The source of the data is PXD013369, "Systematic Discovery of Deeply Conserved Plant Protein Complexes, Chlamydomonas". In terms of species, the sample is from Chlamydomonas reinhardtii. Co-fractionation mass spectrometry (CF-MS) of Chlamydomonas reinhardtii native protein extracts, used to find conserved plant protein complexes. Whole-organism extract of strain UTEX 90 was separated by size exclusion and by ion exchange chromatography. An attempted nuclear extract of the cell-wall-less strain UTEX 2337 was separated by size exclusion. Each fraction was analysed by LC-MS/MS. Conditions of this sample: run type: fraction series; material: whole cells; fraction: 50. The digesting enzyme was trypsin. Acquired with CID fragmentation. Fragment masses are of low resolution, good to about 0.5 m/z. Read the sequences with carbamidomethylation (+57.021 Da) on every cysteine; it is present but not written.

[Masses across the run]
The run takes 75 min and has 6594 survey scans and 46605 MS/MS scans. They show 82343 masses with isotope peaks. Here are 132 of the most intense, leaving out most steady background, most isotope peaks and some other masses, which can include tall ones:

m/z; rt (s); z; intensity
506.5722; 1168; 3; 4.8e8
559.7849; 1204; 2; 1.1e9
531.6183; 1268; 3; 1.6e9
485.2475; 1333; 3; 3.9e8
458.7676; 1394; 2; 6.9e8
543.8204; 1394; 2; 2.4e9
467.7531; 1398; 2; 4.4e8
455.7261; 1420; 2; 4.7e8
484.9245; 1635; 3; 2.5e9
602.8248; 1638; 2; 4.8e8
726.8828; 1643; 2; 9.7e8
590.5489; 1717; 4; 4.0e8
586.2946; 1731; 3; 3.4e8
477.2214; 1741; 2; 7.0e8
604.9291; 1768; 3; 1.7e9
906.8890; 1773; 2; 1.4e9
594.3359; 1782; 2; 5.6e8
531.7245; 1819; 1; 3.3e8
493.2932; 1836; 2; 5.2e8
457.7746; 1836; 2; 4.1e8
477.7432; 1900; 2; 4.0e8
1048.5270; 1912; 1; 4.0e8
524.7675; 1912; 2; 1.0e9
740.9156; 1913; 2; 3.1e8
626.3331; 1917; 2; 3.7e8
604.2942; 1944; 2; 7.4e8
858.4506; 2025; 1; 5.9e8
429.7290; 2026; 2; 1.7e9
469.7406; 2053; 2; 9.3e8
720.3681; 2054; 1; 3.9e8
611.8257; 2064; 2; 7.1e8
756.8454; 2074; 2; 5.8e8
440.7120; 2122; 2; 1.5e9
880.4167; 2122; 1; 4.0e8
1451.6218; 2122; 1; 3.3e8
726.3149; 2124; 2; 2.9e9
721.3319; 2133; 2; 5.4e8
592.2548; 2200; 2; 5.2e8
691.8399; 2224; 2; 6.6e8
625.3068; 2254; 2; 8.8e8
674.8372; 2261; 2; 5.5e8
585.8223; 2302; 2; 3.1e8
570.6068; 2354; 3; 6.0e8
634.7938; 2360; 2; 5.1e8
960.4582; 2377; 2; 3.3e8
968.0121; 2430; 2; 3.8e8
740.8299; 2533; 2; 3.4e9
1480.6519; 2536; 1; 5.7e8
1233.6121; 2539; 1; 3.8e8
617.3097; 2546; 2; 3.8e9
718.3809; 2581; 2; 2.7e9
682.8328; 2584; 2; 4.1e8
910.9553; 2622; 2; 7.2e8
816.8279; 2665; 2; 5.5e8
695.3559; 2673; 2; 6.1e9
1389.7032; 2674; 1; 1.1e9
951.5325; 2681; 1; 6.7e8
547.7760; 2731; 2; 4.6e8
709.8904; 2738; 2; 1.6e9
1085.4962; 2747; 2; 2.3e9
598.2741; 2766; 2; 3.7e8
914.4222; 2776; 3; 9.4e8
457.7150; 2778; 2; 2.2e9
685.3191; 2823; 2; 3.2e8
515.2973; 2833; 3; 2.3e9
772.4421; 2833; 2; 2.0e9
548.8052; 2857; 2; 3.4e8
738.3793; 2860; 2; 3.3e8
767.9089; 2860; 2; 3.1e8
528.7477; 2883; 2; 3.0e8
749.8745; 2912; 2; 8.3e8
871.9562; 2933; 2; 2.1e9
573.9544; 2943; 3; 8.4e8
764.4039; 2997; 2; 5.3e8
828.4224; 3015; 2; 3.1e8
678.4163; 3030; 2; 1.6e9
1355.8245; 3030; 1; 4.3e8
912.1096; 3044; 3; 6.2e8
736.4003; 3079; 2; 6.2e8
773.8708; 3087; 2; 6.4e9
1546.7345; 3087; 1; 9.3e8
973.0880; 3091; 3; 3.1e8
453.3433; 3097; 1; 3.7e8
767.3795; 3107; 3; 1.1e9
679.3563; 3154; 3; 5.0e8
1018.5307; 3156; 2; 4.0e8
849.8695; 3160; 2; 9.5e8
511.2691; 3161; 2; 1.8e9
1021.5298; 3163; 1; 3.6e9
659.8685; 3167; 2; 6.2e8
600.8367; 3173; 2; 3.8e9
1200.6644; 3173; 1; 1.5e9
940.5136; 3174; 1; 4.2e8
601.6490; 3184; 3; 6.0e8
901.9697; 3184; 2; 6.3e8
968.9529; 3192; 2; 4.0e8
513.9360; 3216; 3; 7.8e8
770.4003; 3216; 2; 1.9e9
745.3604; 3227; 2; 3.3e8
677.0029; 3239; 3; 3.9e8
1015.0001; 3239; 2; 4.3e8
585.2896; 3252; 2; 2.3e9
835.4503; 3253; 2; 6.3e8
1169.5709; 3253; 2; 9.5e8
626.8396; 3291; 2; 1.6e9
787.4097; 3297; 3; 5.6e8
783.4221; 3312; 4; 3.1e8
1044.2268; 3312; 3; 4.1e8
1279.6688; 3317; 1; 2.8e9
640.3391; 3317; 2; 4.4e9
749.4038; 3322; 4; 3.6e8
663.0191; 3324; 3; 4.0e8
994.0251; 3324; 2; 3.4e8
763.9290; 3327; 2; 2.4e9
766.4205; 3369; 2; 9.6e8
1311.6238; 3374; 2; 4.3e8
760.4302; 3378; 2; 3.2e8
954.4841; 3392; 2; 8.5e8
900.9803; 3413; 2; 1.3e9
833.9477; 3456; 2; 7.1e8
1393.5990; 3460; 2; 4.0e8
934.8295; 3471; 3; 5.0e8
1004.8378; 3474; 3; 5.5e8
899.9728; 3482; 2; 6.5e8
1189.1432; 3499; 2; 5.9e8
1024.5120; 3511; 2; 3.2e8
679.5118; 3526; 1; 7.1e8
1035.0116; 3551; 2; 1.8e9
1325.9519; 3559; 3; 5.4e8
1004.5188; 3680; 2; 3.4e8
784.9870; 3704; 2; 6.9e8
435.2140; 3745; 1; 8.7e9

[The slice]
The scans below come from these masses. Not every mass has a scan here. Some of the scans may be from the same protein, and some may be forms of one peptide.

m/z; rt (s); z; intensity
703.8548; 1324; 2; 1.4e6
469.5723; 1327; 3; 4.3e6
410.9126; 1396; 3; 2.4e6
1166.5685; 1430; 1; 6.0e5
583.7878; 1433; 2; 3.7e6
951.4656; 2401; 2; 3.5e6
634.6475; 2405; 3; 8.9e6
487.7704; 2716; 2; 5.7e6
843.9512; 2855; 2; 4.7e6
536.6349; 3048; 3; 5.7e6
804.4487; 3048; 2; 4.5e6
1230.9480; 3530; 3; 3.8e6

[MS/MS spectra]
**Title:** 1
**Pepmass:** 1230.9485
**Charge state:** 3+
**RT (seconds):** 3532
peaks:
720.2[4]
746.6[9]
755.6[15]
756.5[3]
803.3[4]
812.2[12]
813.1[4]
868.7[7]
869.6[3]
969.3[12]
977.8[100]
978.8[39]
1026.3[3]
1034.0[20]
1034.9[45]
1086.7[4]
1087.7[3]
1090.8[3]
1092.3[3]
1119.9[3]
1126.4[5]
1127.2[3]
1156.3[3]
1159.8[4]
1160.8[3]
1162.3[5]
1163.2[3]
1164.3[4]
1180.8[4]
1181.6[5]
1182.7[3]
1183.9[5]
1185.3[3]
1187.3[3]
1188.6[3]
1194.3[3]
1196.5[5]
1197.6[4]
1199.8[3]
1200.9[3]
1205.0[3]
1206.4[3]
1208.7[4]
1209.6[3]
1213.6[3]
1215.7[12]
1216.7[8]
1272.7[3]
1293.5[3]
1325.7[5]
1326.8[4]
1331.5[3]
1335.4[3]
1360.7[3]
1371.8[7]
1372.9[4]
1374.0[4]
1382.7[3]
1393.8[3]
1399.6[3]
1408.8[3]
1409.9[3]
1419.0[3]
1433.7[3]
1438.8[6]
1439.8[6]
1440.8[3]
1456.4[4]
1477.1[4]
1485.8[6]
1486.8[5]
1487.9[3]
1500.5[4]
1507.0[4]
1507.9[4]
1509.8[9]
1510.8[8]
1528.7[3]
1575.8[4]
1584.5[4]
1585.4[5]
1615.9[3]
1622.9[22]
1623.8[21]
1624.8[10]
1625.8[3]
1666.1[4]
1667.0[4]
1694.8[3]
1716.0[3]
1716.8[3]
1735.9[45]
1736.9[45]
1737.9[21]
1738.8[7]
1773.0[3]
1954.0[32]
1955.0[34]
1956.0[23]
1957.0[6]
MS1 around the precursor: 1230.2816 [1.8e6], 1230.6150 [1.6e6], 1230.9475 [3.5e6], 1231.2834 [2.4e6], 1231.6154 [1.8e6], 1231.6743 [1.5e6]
Explained peaks: 1086.7 is y(8), 1215.7 is y(9), 1371.8 is y(11), 1615.9 is y(13), 977.8 is y(16) 2+, 1034.9 is y(17) 2+, 1196.5 is b(10), 1325.7 is b(11), 1438.8 is b(12), 1509.8 is b(13), 755.6 is b(13) 2+, 1622.9 is b(14), 812.2 is b(14) 2+, 1735.9 is b(15), 1382.7 is b(24) 2+, 1716.0 is b(29) 2+, 969.3 is y(16)-H2O 2+, 746.6 is b(13)-H2O 2+ or y(6)-NH3, 1087.7 is y(8) iso1, 1216.7 is y(9) iso1, 1326.8 is b(11) iso1, 1372.9 is y(11) iso1, 1439.8 is b(12) iso1, 1510.8 is b(13) iso1, 1623.8 is b(14) iso1, 1736.9 is b(15) iso1
Leading candidate: TEVETAFDRFELAIIPQNEN(deam)GVECYQIYVLK isolated at M+1
Match confidence: possible
Also possible: TEVETAFDRFELAIIPQNENGVECYQIYVLK isolated at M+2 - unlikely; TEVETAFDRFELAIIPQN(deam)ENGVECYQIYVLK isolated at M+1 - unlikely
A deamidated peptide is hard to tell from a heavier isotope of the unmodified one.

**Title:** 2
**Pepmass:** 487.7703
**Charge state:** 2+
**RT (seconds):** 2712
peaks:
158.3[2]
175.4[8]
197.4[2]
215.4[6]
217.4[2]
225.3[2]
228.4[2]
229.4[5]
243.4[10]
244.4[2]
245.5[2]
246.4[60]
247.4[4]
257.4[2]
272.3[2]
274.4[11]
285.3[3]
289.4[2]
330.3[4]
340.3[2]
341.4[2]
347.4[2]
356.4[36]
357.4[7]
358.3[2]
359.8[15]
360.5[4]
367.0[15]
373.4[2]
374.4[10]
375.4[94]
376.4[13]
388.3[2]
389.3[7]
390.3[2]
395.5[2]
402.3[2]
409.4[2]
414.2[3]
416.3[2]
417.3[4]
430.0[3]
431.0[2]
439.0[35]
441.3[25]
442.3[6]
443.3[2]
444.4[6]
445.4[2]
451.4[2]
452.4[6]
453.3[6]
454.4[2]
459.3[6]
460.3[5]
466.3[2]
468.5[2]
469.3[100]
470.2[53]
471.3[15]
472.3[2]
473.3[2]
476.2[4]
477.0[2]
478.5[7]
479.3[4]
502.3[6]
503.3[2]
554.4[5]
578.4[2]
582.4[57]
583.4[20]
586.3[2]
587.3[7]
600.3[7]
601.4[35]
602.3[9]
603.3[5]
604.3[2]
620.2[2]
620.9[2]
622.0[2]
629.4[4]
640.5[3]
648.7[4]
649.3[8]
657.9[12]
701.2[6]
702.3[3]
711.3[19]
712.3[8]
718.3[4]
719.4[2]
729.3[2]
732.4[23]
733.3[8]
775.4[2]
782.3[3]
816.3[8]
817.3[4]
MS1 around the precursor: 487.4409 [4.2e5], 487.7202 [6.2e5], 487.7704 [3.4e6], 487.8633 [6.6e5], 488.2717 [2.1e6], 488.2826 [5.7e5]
Explained peaks: 175.4 is y(1), 246.4 is y(2), 375.4 is y(3), 601.4 is y(5), 732.4 is y(6), 367.0 is y(6) 2+, 243.4 is b(2), 374.4 is b(3), 600.3 is b(5), 225.3 is b(2)-H2O, 356.4 is b(3)-H2O, 469.3 is b(4)-H2O, 215.4 is a(2), 376.4 is y(3) iso1, 602.3 is y(5) iso1, 733.3 is y(6) iso1
Leading candidate: ELMLLEAR
Match confidence: confident

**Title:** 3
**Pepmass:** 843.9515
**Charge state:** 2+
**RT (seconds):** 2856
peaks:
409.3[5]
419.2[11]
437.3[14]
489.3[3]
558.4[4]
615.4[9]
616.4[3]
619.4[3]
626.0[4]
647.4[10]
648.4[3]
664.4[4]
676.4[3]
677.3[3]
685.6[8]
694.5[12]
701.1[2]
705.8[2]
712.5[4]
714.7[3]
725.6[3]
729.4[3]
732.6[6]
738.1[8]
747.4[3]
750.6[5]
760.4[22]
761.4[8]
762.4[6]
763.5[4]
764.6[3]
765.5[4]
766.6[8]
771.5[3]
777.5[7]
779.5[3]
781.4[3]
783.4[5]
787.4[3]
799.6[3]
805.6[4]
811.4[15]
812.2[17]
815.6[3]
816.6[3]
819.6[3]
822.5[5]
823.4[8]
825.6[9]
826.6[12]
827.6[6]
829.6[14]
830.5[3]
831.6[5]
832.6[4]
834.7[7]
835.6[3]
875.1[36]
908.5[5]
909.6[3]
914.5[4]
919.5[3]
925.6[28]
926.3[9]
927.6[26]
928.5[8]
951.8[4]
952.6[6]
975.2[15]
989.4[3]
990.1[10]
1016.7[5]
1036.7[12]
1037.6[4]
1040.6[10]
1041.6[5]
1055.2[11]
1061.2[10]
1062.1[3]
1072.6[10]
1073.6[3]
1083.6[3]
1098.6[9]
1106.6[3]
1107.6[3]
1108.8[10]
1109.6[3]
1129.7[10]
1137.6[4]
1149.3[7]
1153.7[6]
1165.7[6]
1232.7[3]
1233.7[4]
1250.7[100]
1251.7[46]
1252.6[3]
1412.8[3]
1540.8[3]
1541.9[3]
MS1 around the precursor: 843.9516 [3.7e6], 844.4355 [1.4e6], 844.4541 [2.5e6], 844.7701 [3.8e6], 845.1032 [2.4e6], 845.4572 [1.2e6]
Explained peaks: 558.4 is y(4), 615.4 is y(5), 927.6 is y(8), 1040.6 is y(9), 1153.7 is y(10), 1250.7 is y(11), 626.0 is y(11) 2+, 694.5 is y(12) 2+, 437.3 is b(4), 647.4 is b(6), 760.4 is b(7), 1072.6 is b(10), 1129.7 is b(11), 1412.8 is b(13), 1540.8 is b(14), 822.5 is y(7)-H2O, 823.4 is y(7)-NH3, 1232.7 is y(11)-H2O, 1233.7 is y(11)-NH3, 419.2 is b(4)-H2O, 829.6 is b(8)-H2O, 409.3 is a(4), 619.4 is a(6), 819.6 is a(8), 616.4 is y(5) iso1, 648.4 is b(6) iso1, 761.4 is b(7) iso1, 830.5 is b(8)-H2O iso1, 928.5 is y(8) iso1, 1041.6 is y(9) iso1, 1073.6 is b(10) iso1, 1251.7 is y(11) iso1, 1541.9 is b(14) iso1
Leading candidate: (ac)-AVSHPLLSPQGPWQK
Match confidence: confident

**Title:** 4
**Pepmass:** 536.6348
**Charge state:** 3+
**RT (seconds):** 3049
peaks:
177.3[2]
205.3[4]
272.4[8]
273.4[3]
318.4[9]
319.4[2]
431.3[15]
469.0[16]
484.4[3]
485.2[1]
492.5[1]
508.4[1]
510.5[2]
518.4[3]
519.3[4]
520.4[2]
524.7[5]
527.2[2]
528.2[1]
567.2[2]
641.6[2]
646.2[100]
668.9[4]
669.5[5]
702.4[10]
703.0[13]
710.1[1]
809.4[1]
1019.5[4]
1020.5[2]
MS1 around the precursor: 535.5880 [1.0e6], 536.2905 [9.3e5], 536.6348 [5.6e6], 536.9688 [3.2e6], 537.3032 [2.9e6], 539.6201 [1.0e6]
Explained peaks: 272.4 is y(2), 646.2 is y(12) 2+, 431.3 is y(12) 3+, 702.4 is y(13) 2+, 469.0 is y(13) 3+, 205.3 is b(2), 318.4 is b(3), 641.6 is b(6), 510.5 is b(5)-H2O, 177.3 is a(2)
Leading candidate: GFLPLLGVTSVHDPR
Match confidence: confident

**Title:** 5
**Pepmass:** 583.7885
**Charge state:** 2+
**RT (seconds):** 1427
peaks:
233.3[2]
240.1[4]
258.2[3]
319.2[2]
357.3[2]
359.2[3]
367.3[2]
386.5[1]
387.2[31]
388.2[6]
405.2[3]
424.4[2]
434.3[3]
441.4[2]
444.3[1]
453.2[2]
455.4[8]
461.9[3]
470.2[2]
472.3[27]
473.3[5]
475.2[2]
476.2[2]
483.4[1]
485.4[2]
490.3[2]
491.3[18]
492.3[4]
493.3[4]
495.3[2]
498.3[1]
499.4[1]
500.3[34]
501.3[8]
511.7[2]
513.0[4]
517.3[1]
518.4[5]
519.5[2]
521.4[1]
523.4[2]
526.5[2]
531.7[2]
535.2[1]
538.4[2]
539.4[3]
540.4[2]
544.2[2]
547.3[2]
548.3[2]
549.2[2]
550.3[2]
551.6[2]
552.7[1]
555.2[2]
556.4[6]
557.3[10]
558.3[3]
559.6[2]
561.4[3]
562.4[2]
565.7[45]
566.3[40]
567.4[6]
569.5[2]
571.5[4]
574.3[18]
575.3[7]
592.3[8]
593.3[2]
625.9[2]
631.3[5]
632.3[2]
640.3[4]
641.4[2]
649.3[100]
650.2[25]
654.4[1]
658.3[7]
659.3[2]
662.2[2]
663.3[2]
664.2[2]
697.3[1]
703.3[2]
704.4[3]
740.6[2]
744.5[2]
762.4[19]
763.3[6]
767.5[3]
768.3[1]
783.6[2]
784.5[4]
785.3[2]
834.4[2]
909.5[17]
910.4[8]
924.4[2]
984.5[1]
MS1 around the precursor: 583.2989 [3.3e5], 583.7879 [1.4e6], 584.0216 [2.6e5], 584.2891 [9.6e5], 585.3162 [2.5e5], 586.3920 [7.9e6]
Explained peaks: 434.3 is y(4), 491.3 is y(5), 592.3 is y(6), 649.3 is y(7), 762.4 is y(8), 909.5 is y(9), 455.4 is y(9) 2+, 258.2 is b(2), 405.2 is b(3), 518.4 is b(4), 631.3 is y(7)-H2O, 240.1 is b(2)-H2O, 387.2 is b(3)-H2O, 500.3 is b(4)-H2O, 557.3 is b(5)-H2O, 658.3 is b(6)-H2O, 492.3 is y(5) iso1, 519.5 is b(4) iso1, 593.3 is y(6) iso1, 632.3 is y(7)-H2O iso1, 650.2 is y(7) iso1, 763.3 is y(8) iso1, 910.4 is y(9) iso1
Leading candidate: EQFIGTGDTAK
Match confidence: confident

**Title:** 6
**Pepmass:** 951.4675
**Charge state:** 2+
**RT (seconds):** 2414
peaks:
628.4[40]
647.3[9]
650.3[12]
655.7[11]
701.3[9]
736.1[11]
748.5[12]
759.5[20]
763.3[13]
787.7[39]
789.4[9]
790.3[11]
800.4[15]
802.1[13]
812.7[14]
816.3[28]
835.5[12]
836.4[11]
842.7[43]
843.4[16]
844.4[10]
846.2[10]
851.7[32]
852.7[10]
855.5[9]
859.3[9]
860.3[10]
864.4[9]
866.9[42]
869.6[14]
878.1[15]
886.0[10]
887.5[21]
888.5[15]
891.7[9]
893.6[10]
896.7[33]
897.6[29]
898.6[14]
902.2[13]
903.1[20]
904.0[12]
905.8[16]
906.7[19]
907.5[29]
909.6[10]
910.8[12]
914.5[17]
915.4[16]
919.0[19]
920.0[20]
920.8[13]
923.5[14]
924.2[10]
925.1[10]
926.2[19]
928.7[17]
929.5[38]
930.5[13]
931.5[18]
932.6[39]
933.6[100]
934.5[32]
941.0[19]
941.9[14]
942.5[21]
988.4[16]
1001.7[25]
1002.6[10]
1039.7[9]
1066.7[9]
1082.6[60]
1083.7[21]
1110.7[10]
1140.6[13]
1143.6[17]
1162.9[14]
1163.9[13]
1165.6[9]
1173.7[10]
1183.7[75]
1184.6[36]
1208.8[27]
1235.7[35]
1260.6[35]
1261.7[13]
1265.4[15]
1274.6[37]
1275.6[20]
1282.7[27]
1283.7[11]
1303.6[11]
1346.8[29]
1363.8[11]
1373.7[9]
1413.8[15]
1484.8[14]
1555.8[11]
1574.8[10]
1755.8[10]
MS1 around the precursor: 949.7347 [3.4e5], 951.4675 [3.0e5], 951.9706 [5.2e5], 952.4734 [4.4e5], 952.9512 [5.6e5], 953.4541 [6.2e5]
Explained peaks: 628.4 is y(6), 759.5 is y(7), 896.7 is y(8), 1082.6 is y(10), 1183.7 is y(11), 1282.7 is y(12), 1413.8 is y(13), 787.7 is y(14) 2+, 851.7 is y(15) 2+, 1143.6 is b(10), 1274.6 is b(11), 1484.8 is b(13), 1555.8 is b(14), 1755.8 is b(16), 1165.6 is y(11)-H2O, 701.3 is b(6)-H2O, 988.4 is b(9)-H2O, 942.5 is precursor-H2O 2+, 1083.7 is y(10) iso1, 1184.6 is y(11) iso1, 1275.6 is b(11) iso1, 1283.7 is y(12) iso1
Leading candidate: TVQCMVTGEHMPIASIK
Match confidence: confident

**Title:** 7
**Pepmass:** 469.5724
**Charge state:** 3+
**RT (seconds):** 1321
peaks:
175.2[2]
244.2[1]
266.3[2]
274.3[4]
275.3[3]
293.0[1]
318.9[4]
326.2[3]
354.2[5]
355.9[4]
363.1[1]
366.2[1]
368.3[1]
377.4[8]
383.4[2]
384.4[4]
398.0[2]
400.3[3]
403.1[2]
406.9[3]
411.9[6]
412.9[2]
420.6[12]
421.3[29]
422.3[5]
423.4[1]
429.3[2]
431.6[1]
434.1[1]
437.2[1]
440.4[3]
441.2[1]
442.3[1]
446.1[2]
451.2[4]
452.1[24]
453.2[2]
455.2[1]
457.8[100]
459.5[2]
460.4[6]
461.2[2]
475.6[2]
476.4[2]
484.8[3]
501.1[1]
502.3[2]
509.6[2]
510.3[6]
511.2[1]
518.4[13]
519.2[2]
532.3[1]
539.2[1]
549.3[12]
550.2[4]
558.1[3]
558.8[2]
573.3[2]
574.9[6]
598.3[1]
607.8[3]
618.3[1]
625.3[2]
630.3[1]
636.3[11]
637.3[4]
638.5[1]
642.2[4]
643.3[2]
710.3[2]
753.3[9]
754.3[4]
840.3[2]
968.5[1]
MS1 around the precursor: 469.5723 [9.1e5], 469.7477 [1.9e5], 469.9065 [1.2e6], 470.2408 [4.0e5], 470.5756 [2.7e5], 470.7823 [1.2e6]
Explained peaks: 274.3 is y(2), 421.3 is y(3), 549.3 is y(4), 636.3 is y(5), 318.9 is y(5) 2+, 440.4 is y(7) 2+, 518.4 is y(8) 2+, 574.9 is y(9) 2+, 354.2 is b(3)-H2O, 510.3 is b(4)-H2O, 753.3 is b(6)-H2O, 420.6 is b(7)-H2O 2+ or y(10)-H2O 3+, 422.3 is y(3) iso1, 511.2 is b(4)-H2O iso1, 550.2 is y(4) iso1, 637.3 is y(5) iso1, 754.3 is b(6)-H2O iso1
Leading candidate: EEIRDQSQFVR
Match confidence: confident

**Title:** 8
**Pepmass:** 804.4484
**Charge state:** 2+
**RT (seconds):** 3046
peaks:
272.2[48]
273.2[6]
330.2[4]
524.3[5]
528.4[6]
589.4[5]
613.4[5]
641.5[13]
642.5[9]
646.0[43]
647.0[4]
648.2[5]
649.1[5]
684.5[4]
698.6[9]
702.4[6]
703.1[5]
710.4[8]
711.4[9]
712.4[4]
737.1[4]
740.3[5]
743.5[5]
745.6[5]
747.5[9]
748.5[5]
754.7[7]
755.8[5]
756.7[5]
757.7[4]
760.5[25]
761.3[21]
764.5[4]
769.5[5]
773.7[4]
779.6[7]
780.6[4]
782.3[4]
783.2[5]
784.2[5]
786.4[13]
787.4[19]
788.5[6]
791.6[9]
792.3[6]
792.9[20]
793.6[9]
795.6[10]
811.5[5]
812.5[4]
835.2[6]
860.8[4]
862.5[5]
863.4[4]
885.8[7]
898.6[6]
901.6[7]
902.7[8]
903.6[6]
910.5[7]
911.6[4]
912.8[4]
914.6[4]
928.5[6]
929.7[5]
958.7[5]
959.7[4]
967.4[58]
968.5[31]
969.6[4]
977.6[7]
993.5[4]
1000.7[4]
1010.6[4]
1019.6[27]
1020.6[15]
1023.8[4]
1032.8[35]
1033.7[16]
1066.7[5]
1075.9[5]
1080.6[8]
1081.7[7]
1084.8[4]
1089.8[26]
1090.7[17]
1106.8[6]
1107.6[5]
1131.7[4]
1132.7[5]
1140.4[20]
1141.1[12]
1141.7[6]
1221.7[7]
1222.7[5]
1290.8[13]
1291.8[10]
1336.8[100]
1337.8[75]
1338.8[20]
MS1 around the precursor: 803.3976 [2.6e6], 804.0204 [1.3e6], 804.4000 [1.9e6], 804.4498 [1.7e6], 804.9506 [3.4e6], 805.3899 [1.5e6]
Same neutral mass as scan 4, in a different charge state and at about the same time. Recurring here: that scan's b(6), y(2) and y(12) 2+.
Explained peaks: 272.2 is y(2), 524.3 is y(4), 710.4 is y(6), 811.5 is y(7), 910.5 is y(8), 967.4 is y(9), 1080.6 is y(10), 1290.8 is y(12), 646.0 is y(12) 2+, 528.4 is b(5), 641.5 is b(6), 698.6 is b(7), 898.6 is b(9), 1084.8 is b(11), 1221.7 is b(12), 1336.8 is b(13), 779.6 is b(8)-H2O, 1066.7 is b(11)-H2O, 613.4 is a(6), 795.6 is precursor-H2O 2+, 780.6 is b(8)-H2O iso1, 911.6 is y(8) iso1, 968.5 is y(9) iso1, 1081.7 is y(10) iso1, 1222.7 is b(12) iso1, 1291.8 is y(12) iso1, 1337.8 is b(13) iso1
Leading candidate: GFLPLLGVTSVHDPR
Match confidence: confident

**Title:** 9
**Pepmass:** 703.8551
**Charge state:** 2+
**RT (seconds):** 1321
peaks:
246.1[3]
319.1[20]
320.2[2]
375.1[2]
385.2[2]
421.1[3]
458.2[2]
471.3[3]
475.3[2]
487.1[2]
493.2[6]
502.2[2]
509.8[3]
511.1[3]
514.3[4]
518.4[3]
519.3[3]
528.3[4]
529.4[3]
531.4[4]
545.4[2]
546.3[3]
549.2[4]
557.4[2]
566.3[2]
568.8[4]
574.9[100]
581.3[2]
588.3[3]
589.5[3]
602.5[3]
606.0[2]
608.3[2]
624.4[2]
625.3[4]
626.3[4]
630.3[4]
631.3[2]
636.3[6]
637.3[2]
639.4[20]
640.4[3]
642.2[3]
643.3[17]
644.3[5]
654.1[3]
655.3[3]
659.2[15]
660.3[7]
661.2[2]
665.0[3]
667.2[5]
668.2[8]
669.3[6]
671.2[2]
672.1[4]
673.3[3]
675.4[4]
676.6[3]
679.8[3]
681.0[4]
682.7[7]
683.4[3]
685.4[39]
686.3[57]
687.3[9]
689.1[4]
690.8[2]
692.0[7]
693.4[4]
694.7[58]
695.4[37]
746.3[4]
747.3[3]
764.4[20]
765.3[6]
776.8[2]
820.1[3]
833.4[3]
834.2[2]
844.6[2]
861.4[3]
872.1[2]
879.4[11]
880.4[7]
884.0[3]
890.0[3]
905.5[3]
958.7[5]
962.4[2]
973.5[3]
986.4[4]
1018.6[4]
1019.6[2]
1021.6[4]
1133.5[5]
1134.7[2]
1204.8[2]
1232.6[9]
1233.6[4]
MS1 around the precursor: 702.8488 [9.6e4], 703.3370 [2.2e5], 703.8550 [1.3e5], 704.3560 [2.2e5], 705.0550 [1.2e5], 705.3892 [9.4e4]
Same neutral mass as scan 7, at another charge and at about the same time. The peaks in common include that scan's y(3), y(4), y(5), y(5) 2+ and y(9) 2+.
Explained peaks: 421.1 is y(3), 549.2 is y(4), 636.3 is y(5), 319.1 is y(5) 2+, 764.4 is y(6), 879.4 is y(7), 574.9 is y(9) 2+, 639.4 is y(10) 2+, 528.3 is b(4), 643.3 is b(5), 986.4 is b(8), 1133.5 is b(9), 1232.6 is b(10), 746.3 is y(6)-H2O, 861.4 is y(7)-H2O, 625.3 is b(5)-H2O, 694.7 is precursor-H2O 2+, 637.3 is y(5) iso1, 644.3 is b(5) iso1, 765.3 is y(6) iso1, 880.4 is y(7) iso1, 1134.7 is b(9) iso1, 1233.6 is b(10) iso1
Leading candidate: EEIRDQSQFVR
Match confidence: confident

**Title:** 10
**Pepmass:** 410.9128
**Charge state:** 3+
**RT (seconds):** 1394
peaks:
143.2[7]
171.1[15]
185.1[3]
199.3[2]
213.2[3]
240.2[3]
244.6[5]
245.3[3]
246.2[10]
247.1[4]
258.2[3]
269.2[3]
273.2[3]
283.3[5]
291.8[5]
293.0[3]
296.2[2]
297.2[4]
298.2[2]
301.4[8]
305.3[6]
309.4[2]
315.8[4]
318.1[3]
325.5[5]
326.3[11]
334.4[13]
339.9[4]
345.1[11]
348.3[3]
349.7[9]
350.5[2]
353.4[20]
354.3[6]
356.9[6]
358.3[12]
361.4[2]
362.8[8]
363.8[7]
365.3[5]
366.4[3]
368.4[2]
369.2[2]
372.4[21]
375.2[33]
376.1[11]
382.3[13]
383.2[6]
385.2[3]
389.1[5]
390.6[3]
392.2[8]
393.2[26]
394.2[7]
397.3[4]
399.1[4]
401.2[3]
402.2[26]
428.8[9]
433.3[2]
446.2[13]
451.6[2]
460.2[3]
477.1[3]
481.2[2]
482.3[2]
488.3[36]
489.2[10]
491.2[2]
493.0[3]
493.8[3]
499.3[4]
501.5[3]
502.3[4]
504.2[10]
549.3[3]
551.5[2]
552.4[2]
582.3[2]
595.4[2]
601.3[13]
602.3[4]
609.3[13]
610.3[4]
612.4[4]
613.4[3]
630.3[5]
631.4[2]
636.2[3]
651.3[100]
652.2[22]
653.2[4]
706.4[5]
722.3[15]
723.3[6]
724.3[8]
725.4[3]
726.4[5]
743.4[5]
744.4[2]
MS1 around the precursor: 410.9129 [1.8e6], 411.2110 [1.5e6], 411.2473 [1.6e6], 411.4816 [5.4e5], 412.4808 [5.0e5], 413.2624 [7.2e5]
Compared with scan 2, the neutral mass is about 256.19 Da heavier. Shared peaks include scan 2's y(2), y(3) and y(5). Shifted by that mass: that scan's b(2) to 499.3 (b(4) here), b(3) to 630.3 (b(5) here).
Explained peaks: 246.2 is y(2), 375.2 is y(3), 488.3 is y(4), 601.3 is y(5), 301.4 is y(5) 2+, 499.3 is b(4), 630.3 is b(5), 743.4 is b(6), 372.4 is b(6) 2+, 428.8 is b(7) 2+, 376.1 is y(3) iso1, 489.2 is y(4) iso1, 602.3 is y(5) iso1, 631.4 is b(5) iso1, 744.4 is b(6) iso1
Leading candidate: KKELMLLEAR
Match confidence: confident

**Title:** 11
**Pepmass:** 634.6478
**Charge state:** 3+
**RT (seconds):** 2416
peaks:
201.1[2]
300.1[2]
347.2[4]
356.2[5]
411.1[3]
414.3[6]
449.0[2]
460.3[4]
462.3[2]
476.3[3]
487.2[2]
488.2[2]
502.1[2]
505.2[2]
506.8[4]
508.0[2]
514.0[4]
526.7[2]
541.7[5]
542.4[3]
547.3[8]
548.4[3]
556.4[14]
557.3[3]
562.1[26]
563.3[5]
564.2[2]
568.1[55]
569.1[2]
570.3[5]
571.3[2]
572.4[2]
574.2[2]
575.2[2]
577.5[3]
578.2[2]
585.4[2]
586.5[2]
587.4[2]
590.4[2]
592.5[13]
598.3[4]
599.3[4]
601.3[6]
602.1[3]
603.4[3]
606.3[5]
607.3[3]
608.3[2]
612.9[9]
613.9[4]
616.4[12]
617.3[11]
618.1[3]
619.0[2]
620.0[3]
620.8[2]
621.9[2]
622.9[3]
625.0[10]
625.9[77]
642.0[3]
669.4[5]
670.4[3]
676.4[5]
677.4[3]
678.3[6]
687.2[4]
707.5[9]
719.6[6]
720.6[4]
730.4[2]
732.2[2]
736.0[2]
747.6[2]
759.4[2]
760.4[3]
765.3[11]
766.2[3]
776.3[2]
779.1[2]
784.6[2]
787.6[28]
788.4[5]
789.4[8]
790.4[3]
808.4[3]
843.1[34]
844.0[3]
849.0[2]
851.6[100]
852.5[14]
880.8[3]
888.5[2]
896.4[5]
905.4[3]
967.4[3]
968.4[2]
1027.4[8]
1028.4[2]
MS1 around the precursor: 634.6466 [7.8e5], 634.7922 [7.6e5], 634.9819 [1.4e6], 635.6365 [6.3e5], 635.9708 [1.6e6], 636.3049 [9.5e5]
Same neutral mass as scan 6, in a different charge state and at about the same time. Shared peaks include scan 6's y(7), y(8), y(14) 2+ and y(15) 2+.
Explained peaks: 347.2 is y(3), 759.4 is y(7), 896.4 is y(8), 592.5 is y(11) 2+, 707.5 is y(13) 2+, 787.6 is y(14) 2+, 851.6 is y(15) 2+, 568.1 is y(15) 3+, 201.1 is b(2), 562.1 is y(15)-H2O 3+
Leading candidate: TVQCMVTGEHMPIASIK
Match confidence: confident

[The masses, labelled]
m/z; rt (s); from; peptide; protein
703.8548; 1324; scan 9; EEIRDQSQFVR; HNH nuclease domain-containing protein (A8I392)
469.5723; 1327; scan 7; EEIRDQSQFVR; HNH nuclease domain-containing protein (A8I392)
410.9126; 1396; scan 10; KKELMLLEAR; HNH nuclease domain-containing protein (A8I392)
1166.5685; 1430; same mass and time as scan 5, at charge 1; EQFIGTGDTAK; HNH nuclease domain-containing protein (A8I392)
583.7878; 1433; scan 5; EQFIGTGDTAK; HNH nuclease domain-containing protein (A8I392)
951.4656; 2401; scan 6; TVQCMVTGEHMPIASIK; HNH nuclease domain-containing protein (A8I392)
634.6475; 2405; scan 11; TVQCMVTGEHMPIASIK; HNH nuclease domain-containing protein (A8I392)
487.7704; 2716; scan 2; ELMLLEAR; HNH nuclease domain-containing protein (A8I392)
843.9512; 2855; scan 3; (ac)-AVSHPLLSPQGPWQK; HNH nuclease domain-containing protein (A8I392)
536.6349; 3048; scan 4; GFLPLLGVTSVHDPR; HNH nuclease domain-containing protein (A8I392)
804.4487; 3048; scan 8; GFLPLLGVTSVHDPR; HNH nuclease domain-containing protein (A8I392)
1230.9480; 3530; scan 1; TEVETAFDRFELAIIPQNEN(deam)GVECYQIYVLK isolated at M+1 (uncertain); HNH nuclease domain-containing protein (A8I392)

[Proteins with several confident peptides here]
- Scans 1, 2, 3, 4, 5, 6, 7, 8, 9, 10 and 11: 8 peptides of HNH nuclease domain-containing protein (CHLRE_02g111300v5, A8I392). These scans cover residues 2-16, 67-76, 137-147, 181-197, 209-223, 230-260 and 269-279 of its 369 residues.